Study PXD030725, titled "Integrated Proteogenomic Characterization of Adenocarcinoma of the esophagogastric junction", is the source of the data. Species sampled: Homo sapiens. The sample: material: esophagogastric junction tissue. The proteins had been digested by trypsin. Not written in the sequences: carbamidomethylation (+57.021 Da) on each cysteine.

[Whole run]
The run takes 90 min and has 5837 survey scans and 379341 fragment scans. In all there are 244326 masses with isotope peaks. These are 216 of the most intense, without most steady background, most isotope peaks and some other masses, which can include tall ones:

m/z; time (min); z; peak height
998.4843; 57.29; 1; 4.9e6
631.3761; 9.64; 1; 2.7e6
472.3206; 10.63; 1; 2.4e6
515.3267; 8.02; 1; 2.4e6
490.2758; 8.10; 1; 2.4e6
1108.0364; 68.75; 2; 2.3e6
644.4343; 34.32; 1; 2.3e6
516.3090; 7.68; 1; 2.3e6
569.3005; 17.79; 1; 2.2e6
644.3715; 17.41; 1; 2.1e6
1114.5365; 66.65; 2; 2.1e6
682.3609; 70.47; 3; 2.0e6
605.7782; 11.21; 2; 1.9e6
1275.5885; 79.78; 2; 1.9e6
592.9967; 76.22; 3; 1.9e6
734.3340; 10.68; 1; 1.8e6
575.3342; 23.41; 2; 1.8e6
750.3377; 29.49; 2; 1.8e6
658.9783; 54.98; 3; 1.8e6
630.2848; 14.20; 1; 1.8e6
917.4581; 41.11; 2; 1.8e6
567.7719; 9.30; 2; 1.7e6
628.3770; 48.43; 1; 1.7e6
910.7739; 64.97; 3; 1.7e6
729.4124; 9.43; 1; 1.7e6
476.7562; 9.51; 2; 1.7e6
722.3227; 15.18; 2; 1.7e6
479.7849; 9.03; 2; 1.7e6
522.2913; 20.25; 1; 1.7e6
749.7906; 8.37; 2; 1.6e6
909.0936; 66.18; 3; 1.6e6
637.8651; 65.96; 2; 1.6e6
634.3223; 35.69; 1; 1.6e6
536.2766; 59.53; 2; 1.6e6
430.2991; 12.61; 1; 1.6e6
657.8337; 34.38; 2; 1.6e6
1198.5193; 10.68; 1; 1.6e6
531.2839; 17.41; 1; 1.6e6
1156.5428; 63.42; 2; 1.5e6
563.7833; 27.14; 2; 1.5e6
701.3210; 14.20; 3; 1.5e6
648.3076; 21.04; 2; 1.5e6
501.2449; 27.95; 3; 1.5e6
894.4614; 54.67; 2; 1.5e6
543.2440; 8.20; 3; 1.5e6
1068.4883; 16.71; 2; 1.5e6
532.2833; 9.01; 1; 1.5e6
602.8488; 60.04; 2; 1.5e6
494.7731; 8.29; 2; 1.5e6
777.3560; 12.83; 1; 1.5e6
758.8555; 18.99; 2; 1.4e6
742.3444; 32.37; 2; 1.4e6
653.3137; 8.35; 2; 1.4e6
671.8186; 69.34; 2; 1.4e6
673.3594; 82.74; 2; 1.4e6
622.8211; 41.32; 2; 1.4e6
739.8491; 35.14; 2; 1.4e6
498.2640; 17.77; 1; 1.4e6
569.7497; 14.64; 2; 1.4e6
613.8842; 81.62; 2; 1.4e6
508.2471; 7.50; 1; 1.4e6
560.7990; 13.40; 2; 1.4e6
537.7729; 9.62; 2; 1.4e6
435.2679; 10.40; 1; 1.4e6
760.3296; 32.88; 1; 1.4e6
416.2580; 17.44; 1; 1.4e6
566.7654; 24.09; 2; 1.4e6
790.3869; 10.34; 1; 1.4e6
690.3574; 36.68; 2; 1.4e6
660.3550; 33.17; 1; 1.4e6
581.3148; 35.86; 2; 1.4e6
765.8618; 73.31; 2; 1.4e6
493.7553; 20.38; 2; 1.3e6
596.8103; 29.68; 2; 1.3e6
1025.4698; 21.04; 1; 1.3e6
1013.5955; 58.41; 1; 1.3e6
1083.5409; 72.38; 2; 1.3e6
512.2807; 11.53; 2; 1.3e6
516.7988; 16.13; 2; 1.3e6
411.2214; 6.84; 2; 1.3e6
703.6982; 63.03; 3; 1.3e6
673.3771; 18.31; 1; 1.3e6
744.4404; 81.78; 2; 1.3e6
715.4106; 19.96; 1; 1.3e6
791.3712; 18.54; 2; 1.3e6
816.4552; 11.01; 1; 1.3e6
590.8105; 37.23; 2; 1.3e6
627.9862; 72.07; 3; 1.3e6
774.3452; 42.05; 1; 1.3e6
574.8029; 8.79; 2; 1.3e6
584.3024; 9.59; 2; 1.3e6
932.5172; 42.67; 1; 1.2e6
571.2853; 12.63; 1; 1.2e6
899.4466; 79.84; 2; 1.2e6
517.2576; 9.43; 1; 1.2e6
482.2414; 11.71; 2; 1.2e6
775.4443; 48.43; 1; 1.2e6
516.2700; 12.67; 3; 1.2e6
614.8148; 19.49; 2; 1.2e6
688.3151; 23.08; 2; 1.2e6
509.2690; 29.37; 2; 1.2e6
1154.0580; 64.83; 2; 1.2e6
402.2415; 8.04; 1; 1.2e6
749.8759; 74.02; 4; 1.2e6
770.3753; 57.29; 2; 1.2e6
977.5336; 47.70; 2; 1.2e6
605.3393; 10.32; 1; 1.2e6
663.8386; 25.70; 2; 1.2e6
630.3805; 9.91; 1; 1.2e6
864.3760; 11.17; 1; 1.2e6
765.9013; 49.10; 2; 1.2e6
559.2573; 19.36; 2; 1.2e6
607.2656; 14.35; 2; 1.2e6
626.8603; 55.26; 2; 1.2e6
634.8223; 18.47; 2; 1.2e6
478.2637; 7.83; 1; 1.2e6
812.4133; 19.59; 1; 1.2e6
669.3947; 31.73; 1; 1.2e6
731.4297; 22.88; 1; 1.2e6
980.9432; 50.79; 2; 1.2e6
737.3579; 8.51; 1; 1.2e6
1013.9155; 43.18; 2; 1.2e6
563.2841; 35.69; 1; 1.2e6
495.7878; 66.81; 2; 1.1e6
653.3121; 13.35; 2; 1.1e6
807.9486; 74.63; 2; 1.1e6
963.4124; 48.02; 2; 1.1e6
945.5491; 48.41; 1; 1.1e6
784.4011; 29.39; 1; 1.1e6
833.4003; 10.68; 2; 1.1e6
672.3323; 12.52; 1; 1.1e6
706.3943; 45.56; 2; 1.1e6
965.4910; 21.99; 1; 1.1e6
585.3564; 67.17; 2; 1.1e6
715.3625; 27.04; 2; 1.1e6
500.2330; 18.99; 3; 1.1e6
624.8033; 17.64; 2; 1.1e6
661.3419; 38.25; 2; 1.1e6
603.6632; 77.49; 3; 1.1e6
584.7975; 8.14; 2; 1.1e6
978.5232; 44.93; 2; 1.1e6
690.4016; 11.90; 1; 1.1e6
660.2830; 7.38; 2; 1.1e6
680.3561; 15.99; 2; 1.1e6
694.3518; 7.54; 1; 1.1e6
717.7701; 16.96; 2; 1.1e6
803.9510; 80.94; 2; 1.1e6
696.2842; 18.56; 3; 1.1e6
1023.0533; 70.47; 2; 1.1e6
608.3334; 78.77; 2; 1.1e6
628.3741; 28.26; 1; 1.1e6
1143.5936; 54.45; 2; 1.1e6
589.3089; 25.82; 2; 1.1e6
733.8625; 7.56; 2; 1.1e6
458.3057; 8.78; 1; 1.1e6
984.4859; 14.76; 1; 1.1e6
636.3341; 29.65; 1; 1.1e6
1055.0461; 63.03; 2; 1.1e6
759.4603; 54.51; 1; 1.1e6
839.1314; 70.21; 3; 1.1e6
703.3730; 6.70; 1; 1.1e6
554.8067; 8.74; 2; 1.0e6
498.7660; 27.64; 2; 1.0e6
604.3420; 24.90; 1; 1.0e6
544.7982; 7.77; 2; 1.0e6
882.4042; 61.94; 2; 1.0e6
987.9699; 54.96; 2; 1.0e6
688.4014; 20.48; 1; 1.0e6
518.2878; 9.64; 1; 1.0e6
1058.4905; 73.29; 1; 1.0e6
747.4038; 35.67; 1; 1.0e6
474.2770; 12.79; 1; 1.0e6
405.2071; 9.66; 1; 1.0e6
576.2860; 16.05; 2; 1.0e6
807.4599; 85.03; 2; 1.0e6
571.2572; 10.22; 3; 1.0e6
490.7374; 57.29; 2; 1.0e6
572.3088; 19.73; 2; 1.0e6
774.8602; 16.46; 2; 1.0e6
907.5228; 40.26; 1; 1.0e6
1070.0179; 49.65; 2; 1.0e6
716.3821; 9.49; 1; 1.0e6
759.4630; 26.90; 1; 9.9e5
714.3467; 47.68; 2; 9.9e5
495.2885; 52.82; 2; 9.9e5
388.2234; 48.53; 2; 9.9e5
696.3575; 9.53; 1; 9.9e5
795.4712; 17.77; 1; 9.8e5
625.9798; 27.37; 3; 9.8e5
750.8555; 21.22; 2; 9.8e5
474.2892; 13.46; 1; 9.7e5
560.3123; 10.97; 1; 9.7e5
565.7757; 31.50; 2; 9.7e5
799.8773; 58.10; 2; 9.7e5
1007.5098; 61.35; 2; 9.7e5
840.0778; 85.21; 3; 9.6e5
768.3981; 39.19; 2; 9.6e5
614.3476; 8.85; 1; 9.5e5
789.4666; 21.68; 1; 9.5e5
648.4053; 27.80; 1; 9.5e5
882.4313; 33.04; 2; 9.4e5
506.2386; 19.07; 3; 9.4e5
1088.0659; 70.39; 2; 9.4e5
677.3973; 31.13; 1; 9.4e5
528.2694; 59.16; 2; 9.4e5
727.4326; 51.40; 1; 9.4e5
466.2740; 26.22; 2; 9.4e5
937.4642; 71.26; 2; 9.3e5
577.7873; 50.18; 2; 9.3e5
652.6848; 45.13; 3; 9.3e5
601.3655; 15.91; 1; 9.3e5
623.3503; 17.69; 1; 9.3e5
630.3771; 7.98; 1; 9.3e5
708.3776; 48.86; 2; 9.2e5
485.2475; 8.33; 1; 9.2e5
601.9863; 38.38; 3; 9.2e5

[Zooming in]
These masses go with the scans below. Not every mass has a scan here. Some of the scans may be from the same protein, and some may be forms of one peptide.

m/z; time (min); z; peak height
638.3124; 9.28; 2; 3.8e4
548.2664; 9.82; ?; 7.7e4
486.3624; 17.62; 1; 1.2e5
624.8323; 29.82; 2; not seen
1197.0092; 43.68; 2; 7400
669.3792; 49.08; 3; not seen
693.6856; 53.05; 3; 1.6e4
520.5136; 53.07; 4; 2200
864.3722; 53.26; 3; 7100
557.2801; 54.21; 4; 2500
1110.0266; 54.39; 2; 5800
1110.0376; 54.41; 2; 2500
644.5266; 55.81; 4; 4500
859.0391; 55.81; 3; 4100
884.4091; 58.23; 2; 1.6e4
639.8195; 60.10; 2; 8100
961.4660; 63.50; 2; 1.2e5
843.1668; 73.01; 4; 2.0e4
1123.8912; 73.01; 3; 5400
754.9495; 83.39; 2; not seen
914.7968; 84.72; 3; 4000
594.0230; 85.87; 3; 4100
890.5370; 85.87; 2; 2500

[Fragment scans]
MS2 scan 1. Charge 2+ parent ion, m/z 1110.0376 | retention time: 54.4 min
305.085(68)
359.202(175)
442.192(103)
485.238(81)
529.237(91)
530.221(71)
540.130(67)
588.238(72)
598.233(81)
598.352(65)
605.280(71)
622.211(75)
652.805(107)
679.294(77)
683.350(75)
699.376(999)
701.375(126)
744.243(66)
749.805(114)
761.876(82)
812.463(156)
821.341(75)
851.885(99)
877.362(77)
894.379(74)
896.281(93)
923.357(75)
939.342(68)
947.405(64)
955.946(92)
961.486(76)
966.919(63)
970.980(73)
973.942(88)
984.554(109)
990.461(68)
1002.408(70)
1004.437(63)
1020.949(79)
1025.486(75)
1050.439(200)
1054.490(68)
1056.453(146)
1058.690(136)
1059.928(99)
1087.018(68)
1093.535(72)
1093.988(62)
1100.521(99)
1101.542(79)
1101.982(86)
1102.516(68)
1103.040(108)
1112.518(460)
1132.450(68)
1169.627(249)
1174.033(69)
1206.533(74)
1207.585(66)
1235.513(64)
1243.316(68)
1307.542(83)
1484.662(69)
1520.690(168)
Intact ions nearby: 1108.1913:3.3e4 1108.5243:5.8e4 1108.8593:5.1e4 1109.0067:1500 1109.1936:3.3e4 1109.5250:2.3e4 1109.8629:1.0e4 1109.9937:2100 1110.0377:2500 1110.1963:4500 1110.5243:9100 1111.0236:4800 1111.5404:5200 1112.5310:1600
Top hit: SSSCGDTELLGQATLPVGSPSR
Confidence: tentative
Peak assignments:
y3 359.202
y7 699.376
y8 812.463
y10 984.554
y12 1169.627
b10 1050.439
b12 1235.513
b15 1520.690
y19-NH3^2 970.980

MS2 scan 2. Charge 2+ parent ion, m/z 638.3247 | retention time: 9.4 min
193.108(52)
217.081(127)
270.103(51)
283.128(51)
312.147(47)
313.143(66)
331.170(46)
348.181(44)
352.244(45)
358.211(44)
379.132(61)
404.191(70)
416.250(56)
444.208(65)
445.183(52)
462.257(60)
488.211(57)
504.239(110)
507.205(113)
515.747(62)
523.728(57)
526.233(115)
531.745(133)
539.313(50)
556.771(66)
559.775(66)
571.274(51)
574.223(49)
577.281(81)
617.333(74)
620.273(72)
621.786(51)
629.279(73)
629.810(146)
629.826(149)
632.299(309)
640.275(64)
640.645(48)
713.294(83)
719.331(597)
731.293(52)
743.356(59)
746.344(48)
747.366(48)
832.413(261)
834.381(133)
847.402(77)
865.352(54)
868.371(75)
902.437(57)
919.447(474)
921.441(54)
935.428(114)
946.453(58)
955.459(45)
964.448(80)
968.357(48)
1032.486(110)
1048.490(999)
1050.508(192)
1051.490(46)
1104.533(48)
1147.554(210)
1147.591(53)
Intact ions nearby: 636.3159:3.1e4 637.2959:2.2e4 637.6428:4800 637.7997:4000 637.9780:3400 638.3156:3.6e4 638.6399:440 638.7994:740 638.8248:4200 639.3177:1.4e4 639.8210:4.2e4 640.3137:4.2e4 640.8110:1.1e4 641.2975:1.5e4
Top hit: KVESLSQEAER
Confidence: confident
Peak assignments:
y4 504.239
y5 632.299
y6 719.331
y7 832.413
y8 919.447
y9 1048.490
y10 1147.554
y9-H2O^2 515.747
b5-H2O 539.313
precursor-NH3^2 629.810
int. ES 217.081

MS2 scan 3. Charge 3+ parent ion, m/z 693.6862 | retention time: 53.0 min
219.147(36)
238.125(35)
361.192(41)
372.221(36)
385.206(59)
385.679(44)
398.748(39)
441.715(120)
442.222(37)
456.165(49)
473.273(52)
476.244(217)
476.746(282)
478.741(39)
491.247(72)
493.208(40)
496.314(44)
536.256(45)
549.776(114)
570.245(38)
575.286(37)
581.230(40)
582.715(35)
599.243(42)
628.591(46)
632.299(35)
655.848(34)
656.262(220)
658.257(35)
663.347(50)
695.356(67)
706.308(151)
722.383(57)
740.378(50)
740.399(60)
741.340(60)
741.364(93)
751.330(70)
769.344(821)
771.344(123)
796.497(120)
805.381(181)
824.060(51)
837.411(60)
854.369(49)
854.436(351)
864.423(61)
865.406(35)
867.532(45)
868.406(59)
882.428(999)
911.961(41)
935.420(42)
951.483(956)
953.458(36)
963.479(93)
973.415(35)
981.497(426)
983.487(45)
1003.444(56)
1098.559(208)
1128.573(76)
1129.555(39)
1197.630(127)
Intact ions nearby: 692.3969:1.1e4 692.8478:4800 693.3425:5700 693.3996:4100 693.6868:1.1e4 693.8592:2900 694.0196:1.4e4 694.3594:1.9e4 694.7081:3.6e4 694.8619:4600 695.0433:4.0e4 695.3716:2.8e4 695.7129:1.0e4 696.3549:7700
Top hit: TDHGSTGILVFPNEDLHVK
Confidence: fairly confident
Peak assignments:
y6 740.399
y7 854.436
y8 951.483
y8^2 476.244
y9 1098.559
y9^2 549.776
y10 1197.630
y11^2 655.848
b6 599.243
b7 656.262
b8 769.344
b9 882.428
b9^2 441.715
b10 981.497
b10^2 491.247
b11 1128.573
y6-H2O 722.383
y7-NH3 837.411
b6-H2O 581.230
b8-H2O 751.330
b9-H2O 864.423
b10-H2O 963.479
int. PNEDLH 706.308

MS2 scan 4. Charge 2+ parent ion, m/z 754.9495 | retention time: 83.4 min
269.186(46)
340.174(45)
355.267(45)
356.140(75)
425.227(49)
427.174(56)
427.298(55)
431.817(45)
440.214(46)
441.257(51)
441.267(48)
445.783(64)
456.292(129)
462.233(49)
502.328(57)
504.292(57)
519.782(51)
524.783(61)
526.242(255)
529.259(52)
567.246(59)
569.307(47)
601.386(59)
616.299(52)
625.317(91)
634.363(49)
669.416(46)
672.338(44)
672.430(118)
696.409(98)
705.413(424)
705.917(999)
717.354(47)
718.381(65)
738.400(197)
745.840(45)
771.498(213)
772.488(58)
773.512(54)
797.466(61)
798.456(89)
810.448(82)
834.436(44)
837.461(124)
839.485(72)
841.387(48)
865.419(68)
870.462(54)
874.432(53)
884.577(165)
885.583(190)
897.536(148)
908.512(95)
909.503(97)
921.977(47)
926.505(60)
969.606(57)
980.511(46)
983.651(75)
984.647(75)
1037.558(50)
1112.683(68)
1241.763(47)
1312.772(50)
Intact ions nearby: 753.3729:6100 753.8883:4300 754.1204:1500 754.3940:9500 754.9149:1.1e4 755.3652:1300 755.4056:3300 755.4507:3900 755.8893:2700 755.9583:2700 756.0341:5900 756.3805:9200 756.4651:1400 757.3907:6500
Top hit: VPAEEVLVAVELLK
Confidence: confident
Peak assignments:
y4 502.328
y5 601.386
y6 672.430
y7 771.498
y8 884.577
y9 983.651
y10 1112.683
y12 1312.772
y13^2 705.413
b5 526.242
b6 625.317
b7 738.400
b8 837.461
b9 908.512
y3-H2O 355.267
y13-H2O^2 696.409
int. EVLV 441.267
y9+i 984.647

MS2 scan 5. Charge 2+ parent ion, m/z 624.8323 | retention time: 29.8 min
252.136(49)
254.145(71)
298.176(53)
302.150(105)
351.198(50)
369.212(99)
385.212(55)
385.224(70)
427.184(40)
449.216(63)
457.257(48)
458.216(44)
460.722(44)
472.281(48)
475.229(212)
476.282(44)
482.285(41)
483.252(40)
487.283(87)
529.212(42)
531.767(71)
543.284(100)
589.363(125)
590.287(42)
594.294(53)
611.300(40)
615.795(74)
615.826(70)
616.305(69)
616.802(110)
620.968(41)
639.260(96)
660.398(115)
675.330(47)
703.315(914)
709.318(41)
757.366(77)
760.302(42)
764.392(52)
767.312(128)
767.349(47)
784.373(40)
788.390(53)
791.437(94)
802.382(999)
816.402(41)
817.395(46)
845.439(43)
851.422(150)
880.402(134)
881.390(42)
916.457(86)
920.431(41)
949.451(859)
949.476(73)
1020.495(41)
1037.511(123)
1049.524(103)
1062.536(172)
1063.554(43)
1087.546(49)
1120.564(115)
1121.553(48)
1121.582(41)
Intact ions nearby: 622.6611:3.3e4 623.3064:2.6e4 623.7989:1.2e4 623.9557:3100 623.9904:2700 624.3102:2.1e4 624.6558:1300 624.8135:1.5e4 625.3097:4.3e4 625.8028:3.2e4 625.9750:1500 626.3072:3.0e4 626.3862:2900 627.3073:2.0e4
Top hit: KAEEMALSLTR
Confidence: fairly confident
Peak assignments:
y4 476.282
y5 589.363
y6 660.398
y7 791.437
y9 1049.524
y10 1120.564
b4 458.216
precursor-H2O^2 615.826
Probable co-eluting peptide: GMIFVCSATHK (2+, m/z 625.80): b3 302.150, b4 449.216, y5 543.284, y6 703.315, y7 802.382, y8 949.451, y9 1062.536

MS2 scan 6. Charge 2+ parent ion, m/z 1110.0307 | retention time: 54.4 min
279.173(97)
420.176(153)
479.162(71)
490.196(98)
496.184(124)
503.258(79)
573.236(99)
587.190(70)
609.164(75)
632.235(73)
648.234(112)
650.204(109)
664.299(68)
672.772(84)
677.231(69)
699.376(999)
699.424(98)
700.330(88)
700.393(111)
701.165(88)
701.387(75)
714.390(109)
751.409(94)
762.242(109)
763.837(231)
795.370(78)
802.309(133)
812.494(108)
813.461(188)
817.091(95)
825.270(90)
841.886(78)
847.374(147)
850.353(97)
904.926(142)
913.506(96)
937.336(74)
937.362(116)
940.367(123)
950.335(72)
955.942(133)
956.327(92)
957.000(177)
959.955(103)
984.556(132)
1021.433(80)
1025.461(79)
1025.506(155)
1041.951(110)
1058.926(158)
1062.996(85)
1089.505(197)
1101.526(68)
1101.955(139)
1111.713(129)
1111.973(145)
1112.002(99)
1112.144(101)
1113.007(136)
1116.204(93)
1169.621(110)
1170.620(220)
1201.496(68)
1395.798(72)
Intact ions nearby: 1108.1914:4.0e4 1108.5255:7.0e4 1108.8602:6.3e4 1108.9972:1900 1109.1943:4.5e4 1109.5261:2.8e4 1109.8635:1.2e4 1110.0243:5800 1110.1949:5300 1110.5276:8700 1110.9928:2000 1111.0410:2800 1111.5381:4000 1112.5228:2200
Top hit: SSSCGDTELLGQATLPVGSPSR
Confidence: fairly confident
Peak assignments:
y5 503.258
y7 699.376
y9 913.506
y10 984.556
y12 1169.621
y14 1395.798
y16^2 813.461
b5 479.162
b9 937.362
b7-H2O 677.231
precursor-NH3^2 1101.526

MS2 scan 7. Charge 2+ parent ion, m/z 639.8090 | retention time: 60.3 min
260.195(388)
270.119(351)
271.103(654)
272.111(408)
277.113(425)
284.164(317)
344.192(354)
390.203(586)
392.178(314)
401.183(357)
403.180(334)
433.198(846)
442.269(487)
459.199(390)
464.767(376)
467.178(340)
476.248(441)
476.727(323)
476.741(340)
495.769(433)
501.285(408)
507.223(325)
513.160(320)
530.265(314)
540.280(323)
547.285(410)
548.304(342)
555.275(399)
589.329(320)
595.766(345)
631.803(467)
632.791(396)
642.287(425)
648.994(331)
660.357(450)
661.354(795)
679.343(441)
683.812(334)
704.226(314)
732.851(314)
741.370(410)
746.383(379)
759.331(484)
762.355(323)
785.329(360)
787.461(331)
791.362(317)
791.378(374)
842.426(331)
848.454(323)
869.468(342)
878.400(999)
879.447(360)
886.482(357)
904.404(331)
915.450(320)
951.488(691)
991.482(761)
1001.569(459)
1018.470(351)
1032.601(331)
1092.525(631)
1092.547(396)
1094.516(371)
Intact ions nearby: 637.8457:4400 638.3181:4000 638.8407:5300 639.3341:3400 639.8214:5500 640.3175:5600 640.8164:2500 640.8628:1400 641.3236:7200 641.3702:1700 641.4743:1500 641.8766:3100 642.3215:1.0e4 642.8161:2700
Top hit: WTLSNMLGDNK
Confidence: confident
Peak assignments:
y4 433.198
y7 791.378
y8 878.400
y9 991.482
y10 1092.525
b9 1018.470
b2-H2O 270.119

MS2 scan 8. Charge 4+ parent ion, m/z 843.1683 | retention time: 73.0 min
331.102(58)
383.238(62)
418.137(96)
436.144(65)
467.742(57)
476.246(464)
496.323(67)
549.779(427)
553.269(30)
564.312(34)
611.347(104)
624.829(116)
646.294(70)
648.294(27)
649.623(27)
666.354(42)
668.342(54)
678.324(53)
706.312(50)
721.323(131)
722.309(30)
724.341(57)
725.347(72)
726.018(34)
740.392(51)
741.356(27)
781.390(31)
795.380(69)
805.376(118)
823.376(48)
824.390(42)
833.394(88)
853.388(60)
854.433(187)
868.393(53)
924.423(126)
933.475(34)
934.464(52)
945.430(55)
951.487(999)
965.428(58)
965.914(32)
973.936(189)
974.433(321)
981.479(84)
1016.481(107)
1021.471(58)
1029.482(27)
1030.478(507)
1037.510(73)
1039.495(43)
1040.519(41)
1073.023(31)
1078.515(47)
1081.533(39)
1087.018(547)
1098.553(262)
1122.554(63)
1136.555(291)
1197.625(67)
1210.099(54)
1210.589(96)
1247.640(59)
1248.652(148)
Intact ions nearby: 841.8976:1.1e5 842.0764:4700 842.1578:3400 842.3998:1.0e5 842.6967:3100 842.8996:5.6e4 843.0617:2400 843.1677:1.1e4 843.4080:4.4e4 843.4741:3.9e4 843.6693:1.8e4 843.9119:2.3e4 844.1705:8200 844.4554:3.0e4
Compared with scan 3, the neutral mass is about 1290.61 Da heavier. Recurring here: scan 3's y6, y7, y8, y8^2, y9, y9^2 and y10. Shifted by that mass, divided by the ion's charge: that scan's b9^2 to 1087.018 (b20^2 here), b10^2 to 1136.555 (b21^2 here).
Top hit: SGPQDHVFIYFTDHGSTGILVFPNEDLHVK
Confidence: fairly confident
Peak assignments:
y3 383.238
y4 496.323
y5 611.347
y6 740.392
y7 854.433
y8 951.487
y8^2 476.246
y9 1098.553
y9^2 549.779
y10 1197.625
b7 721.323
b8 868.393
b9 981.479
b17^2 945.430
b18^2 973.936
b18^3 649.623
b19^2 1030.478
b20^2 1087.018
b21^2 1136.555
b22^2 1210.099
y8-H2O 933.475
y8-NH3 934.464
y9-NH3 1081.533
b18-NH3^2 965.428
b19-H2O^2 1021.471
b20-NH3^2 1078.515
int. PNEDLH 706.312
b18^2+i 974.433
Probable co-eluting peptide: CSTSPLLEACEFLR (2+, m/z 841.89): y4 564.312, y5 724.341, y6 795.380, y7 924.423, y8 1037.510, y10 1247.640

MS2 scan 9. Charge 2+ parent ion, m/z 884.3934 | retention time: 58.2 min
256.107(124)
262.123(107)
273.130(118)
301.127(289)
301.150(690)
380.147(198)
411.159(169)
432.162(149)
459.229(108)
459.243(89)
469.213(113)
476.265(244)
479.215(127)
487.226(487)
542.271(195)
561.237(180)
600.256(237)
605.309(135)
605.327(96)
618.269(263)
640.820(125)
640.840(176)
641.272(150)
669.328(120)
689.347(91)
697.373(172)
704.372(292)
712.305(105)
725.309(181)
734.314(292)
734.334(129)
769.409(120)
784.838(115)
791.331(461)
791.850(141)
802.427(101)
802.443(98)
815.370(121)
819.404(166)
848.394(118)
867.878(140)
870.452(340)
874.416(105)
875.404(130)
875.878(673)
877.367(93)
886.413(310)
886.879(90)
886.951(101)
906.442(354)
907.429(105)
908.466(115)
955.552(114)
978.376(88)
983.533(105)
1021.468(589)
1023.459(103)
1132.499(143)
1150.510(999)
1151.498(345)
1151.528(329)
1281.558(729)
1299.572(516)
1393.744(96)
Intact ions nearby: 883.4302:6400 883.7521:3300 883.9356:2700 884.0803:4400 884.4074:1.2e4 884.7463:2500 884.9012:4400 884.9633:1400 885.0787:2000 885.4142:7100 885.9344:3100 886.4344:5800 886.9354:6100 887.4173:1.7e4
Top hit: SVNWMEDSDVEDLTK
Confidence: confident
Peak assignments:
y4 476.265
y5 605.309
y6 704.372
y7 819.404
y8 906.442
y9 1021.468
y10 1150.510
y11 1281.558
y11^2 641.272
y12^2 734.314
y13^2 791.331
b3 301.150
b4 487.226
b5 618.269
y4-NH3 459.243
y10-H2O 1132.499
y12-H2O^2 725.309
b4-H2O 469.213
b5-H2O 600.256
a4 459.229
precursor-NH3^2 875.878
int. NW 301.127

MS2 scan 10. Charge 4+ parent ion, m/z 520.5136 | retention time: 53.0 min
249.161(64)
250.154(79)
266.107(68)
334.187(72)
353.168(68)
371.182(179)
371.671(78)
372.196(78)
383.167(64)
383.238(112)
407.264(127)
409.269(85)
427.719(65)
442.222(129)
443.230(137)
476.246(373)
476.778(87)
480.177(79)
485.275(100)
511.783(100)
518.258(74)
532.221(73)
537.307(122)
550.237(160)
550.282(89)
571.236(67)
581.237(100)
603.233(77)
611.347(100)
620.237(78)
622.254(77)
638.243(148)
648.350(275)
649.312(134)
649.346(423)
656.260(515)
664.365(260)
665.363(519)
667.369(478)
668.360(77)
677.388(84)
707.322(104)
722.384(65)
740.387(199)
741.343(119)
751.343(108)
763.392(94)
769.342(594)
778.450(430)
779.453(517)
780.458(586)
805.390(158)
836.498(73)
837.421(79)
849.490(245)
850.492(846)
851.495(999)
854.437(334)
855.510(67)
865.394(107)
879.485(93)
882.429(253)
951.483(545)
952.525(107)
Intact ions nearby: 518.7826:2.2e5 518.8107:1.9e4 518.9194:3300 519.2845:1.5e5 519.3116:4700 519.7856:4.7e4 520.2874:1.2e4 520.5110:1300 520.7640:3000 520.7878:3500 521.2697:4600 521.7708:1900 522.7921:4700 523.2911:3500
Same neutral mass as scan 3, at another charge and at about the same time. The peaks in common include scan 3's b7, b8, b9, y6, y7, y8 and y8^2.
Top hit: TDHGSTGILVFPNEDLHVK
Confidence: fairly confident
Peak assignments:
y3 383.238
y5 611.347
y6 740.387
y7 854.437
y7^2 427.719
y8 951.483
y8^2 476.246
b7 656.260
b8 769.342
b9 882.429
y6-H2O 722.384
b5-H2O 480.177
b7-H2O 638.243
a8 741.343
int. HGST 383.167

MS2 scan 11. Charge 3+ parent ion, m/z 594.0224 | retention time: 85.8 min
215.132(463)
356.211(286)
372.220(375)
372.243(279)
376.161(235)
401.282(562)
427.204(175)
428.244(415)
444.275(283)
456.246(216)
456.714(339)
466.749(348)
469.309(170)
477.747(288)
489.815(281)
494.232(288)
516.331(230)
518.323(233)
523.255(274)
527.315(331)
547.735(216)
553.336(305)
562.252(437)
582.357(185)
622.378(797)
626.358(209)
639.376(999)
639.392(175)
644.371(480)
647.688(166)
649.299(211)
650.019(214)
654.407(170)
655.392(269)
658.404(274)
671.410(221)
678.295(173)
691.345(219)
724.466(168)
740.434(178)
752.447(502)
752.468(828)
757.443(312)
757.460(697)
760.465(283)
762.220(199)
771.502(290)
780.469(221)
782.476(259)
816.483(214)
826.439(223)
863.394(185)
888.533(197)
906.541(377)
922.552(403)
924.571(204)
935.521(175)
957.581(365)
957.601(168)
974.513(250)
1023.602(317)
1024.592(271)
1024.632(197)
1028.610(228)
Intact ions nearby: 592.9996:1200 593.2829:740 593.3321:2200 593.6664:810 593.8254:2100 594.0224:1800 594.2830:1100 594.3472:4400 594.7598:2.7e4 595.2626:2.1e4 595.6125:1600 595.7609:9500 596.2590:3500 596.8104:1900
Top hit: KGSVPLGLATVLQDLLR
Confidence: confident
Peak assignments:
y3 401.282
y5 644.371
y6 757.460
y8 957.581
y9 1028.610
b4 372.220
b6 582.357
b7 639.376
b8 752.468
b11 1023.602
y5-H2O 626.358
y6-NH3 740.434
b10-H2O 906.541
a8 724.466
int. VLQD 456.246

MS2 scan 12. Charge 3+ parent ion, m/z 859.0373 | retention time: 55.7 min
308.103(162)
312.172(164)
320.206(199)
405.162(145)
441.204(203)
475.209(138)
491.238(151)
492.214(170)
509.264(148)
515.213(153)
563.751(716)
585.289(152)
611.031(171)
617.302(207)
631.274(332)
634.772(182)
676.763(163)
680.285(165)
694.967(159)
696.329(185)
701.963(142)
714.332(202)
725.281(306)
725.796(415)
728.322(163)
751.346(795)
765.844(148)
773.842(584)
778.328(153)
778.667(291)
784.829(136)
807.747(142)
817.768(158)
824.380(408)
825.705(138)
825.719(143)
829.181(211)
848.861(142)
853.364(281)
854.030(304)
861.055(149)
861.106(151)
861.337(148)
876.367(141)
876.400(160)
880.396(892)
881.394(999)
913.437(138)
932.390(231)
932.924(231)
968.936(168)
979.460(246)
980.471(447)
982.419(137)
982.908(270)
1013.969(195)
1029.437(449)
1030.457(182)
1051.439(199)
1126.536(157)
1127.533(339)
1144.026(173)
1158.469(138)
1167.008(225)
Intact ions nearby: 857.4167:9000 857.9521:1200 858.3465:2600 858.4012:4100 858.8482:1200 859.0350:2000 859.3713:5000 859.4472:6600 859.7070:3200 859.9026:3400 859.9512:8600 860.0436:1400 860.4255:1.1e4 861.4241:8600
Top hit: MITEHTSNDPYCFVEFYEHR
Confidence: fairly confident
Peak assignments:
y2 312.172
y5 751.346
y6 880.396
y7 979.460
y8 1126.536
y11^2 773.842
y15^2 982.419
b9 1029.437
b9^2 515.213
b10^2 563.751
b12^2 725.281
y9-H2O^2 634.772
precursor-NH3^3 853.364
y6+i 881.394

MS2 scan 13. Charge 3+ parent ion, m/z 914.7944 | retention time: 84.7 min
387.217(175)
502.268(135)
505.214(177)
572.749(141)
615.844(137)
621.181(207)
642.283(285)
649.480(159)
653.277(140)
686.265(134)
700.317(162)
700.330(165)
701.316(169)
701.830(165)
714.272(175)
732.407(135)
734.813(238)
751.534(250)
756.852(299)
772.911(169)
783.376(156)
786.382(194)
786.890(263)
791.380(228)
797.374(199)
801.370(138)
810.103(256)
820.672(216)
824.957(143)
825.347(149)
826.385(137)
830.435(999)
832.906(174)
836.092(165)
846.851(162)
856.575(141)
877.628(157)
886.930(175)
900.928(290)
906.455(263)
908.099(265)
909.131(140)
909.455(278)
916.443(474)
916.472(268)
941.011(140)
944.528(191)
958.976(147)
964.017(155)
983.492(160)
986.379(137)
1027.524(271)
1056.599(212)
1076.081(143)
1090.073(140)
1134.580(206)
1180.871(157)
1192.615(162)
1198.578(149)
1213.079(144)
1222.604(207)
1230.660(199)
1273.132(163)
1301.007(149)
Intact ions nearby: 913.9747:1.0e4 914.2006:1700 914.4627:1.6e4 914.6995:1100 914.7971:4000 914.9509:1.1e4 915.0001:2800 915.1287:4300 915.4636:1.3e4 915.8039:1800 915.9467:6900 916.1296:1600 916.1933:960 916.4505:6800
Top hit: SLVSDGETWHVMGISSLLPSLEAWK
Confidence: tentative
Peak assignments:
y7 830.435
y9 1056.599
y11 1230.660
y11^2 615.844
b4 387.217
b13^2 700.317
b14^2 756.852
y22-H2O^2 1213.079
b15-H2O^2 791.380
precursor-NH3^3 909.131

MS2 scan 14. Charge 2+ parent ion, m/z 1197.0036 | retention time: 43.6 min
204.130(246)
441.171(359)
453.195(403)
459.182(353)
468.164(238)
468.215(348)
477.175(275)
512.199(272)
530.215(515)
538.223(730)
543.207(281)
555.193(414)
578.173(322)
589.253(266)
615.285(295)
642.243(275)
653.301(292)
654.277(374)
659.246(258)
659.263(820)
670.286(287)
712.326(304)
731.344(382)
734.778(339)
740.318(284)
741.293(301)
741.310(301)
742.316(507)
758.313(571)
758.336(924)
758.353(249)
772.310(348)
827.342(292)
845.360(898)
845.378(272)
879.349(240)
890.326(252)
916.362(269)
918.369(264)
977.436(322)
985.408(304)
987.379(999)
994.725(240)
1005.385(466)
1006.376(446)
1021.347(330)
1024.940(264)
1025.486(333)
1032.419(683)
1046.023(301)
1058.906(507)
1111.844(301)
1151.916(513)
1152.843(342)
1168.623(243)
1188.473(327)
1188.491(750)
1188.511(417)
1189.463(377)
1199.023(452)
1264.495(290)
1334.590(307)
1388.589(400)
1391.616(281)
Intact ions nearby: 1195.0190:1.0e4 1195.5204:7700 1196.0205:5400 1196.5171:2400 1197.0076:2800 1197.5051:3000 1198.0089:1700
Top hit: NSQEAEVSCPFIDNTYSCSGK
Confidence: fairly confident
Peak assignments:
y2 204.130
y5 538.223
y8 916.362
y12 1388.589
y18^2 1032.419
b4 459.182
b5 530.215
b6 659.263
b7 758.336
b8 845.360
b9 1005.385
b4-H2O 441.171
b5-H2O 512.199
b6-NH3 642.243
b7-H2O 740.318
b7-NH3 741.310
b8-H2O 827.342
b9-H2O 987.379
precursor-NH3^2 1188.491

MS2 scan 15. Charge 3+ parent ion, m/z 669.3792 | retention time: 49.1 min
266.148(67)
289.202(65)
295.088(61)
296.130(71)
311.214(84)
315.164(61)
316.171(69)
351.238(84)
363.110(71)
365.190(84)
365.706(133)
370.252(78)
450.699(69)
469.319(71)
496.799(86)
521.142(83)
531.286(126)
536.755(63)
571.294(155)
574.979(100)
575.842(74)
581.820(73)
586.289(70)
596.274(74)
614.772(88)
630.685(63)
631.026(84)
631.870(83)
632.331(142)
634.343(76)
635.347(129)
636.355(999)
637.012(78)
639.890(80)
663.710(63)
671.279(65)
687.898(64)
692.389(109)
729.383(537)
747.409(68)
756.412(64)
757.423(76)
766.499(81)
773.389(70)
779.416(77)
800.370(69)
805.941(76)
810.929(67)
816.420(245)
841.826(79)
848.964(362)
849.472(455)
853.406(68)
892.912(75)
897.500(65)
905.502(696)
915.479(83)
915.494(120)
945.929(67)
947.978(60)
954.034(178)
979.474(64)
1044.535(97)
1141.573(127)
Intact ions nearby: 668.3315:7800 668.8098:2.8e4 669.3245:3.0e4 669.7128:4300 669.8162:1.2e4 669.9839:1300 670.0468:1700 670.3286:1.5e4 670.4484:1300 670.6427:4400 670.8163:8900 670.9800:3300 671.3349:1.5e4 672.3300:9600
Top hit: VPLSVQLKPEVSPTQDIR
Confidence: confident
Peak assignments:
y4 531.286
y4^2 266.148
y5 632.331
y6 729.383
y7 816.420
y8 915.494
y9 1044.535
y10 1141.573
y10^2 571.294
y11^2 635.347
y15^2 848.964
y16^2 905.502
y17^2 954.034
y17^3 636.355
b13^2 687.898
y13-NH3^2 747.409
precursor-NH3^3 663.710
int. SVQ 315.164
y15^2+i 849.472

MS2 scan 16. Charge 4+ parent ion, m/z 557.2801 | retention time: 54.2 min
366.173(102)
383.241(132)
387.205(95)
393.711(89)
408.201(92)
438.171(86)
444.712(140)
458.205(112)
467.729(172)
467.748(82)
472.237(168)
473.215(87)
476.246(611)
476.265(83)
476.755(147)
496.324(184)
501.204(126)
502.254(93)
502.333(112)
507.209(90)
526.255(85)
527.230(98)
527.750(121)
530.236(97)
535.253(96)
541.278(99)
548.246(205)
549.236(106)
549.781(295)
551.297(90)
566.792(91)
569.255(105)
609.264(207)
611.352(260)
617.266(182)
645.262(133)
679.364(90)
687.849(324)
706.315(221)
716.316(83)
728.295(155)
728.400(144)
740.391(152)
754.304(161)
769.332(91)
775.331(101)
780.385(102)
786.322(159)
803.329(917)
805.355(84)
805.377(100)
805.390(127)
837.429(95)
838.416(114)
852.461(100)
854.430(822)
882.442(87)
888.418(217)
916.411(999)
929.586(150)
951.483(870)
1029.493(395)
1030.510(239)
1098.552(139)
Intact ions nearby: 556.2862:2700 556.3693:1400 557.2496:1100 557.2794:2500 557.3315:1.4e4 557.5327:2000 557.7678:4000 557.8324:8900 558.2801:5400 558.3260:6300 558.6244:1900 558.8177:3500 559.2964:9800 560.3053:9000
Against scan 3, the neutral mass is about 147.05 Da heavier. Recurring here: scan 3's y6, y7, y8, y8^2, y9 and y9^2. Shifted by that mass: scan 3's b7 to 803.329 (b8 here), b8 to 916.411 (b9 here), b9 to 1029.493 (b10 here).
Top hit: FTDHGSTGILVFPNEDLHVK
Confidence: confident
Peak assignments:
y3 383.241
y4 496.324
y5 611.352
y6 740.391
y7 854.430
y8 951.483
y8^2 476.246
y9 1098.552
y9^2 549.781
b4 501.204
b6 645.262
b8 803.329
b9 916.411
b10 1029.493
y8-NH3^2 467.729
b7-H2O 728.295
a4 473.215
a6 617.266
a8 775.331
a9 888.418
int. DLH 366.173
int. PNEDL 569.255
int. PNEDLH 706.315

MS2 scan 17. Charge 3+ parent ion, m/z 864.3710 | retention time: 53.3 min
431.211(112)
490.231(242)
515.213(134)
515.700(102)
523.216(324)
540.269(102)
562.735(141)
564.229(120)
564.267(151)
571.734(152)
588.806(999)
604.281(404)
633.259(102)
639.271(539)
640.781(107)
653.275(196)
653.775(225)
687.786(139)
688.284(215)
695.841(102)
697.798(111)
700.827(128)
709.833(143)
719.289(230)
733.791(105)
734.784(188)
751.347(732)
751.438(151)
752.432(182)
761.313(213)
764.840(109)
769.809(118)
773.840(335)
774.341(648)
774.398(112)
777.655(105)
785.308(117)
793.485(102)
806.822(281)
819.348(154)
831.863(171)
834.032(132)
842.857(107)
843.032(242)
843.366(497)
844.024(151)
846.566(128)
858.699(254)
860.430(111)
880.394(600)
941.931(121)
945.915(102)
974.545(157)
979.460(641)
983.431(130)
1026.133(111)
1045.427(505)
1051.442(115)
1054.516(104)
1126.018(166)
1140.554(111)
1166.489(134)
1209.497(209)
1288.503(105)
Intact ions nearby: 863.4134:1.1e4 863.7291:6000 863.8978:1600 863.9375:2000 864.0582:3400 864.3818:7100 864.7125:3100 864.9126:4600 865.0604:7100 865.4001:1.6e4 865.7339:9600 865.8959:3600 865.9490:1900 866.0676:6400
Against scan 12, the neutral mass is about 16.00 Da heavier. Shared peaks include that scan's y5, y6, y7 and y11^2. Moved by the same mass, divided by the ion's charge: that scan's b9 to 1045.427, b9^2 to 523.216.
Top hit: M[+15.9949]ITEHTSNDPYCFVEFYEHR
Confidence: fairly confident
Peak assignments:
y4 604.281
y5 751.347
y6 880.394
y7 979.460
y7^2 490.231
y11^2 773.840
b9 1045.427
b9^2 523.216
b10^2 571.734
b11^2 653.275
b13^2 806.822
y11-H2O^2 764.840
b10-H2O^2 562.735
b11-NH3 1288.503
precursor-CH4SO^3 843.032
precursor-NH3^3 858.699
b11^2+i 653.775
precursor-CH4SO^3+i 843.366

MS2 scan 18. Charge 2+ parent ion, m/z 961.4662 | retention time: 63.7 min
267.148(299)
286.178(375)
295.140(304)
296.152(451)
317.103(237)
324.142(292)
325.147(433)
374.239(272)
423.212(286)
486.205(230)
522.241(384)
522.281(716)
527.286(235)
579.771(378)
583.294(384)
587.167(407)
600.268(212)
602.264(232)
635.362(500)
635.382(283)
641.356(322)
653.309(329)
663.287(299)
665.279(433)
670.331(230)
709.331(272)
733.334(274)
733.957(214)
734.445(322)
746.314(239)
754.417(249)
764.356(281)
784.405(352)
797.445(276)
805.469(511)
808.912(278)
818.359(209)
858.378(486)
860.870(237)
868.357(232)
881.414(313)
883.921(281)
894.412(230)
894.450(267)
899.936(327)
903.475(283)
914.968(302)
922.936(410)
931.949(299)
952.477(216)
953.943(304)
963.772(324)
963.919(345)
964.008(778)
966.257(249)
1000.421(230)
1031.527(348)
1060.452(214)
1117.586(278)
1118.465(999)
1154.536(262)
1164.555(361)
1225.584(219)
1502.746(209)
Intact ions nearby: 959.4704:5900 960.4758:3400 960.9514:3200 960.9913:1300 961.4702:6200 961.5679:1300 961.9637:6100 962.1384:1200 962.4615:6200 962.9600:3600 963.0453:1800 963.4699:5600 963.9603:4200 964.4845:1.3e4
Top hit: HWVVIVAGSN[+0.9840]GWYNYR
Confidence: fairly confident
Peak assignments:
y6 858.378
y8 1060.452
b2 324.142
b3 423.212
b4 522.281
b5 635.362
b6 734.445
b7 805.469
y15-H2O^2 883.921
a2 296.152
precursor-H2O^2 952.477

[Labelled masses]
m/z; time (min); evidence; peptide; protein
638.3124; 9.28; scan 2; KVESLSQEAER; CHMP7
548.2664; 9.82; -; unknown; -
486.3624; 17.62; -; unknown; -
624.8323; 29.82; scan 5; KAEEMALSLTR; RBCK1
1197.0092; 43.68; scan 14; NSQEAEVSCPFIDNTYSCSGK; RBCK1
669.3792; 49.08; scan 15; VPLSVQLKPEVSPTQDIR; RBCK1
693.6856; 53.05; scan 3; TDHGSTGILVFPNEDLHVK; LGMN
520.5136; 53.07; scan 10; TDHGSTGILVFPNEDLHVK; LGMN
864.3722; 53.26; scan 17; M[+15.9949]ITEHTSNDPYCFVEFYEHR; TIAL1
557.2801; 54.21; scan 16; FTDHGSTGILVFPNEDLHVK; LGMN
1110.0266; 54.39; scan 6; SSSCGDTELLGQATLPVGSPSR; C2CD2L
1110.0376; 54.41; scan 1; SSSCGDTELLGQATLPVGSPSR (uncertain); C2CD2L, if the peptide is right
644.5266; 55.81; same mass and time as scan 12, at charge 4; MITEHTSNDPYCFVEFYEHR; TIAL1
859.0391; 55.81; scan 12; MITEHTSNDPYCFVEFYEHR; TIAL1
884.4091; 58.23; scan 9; SVNWMEDSDVEDLTK; LGMN
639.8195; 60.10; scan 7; WTLSNMLGDNK; CHMP7
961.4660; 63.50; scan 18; HWVVIVAGSN[+0.9840]GWYNYR; LGMN
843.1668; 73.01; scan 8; SGPQDHVFIYFTDHGSTGILVFPNEDLHVK; LGMN
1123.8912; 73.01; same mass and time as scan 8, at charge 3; SGPQDHVFIYFTDHGSTGILVFPNEDLHVK; LGMN
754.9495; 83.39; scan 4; VPAEEVLVAVELLK; CHMP7
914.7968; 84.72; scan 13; SLVSDGETWHVMGISSLLPSLEAWK (only a guess); PHGDH, if the peptide is right
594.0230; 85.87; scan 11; KGSVPLGLATVLQDLLR; CHMP7
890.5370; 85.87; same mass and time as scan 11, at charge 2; KGSVPLGLATVLQDLLR; CHMP7

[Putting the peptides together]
- Scans 2, 4, 7 and 11: 4 peptides of Charged multivesicular body protein 7 (CHMP7, Q8WUX9). These scans cover residues 84-100, 133-157 and 254-264 of its 453 residues.
- Scans 3, 8, 9, 10, 16 and 18: 5 peptides of Legumain (LGMN, Q99538). These scans cover residues 29-44, 135-164 and 234-248 of its 433 residues.
- Scans 5, 14 and 15: 3 peptides of RanBP-type and C3HC4-type zinc finger-containing protein 1 (RBCK1, Q9BYM8). These scans cover residues 7-17, 39-56 and 315-335 of its 510 residues.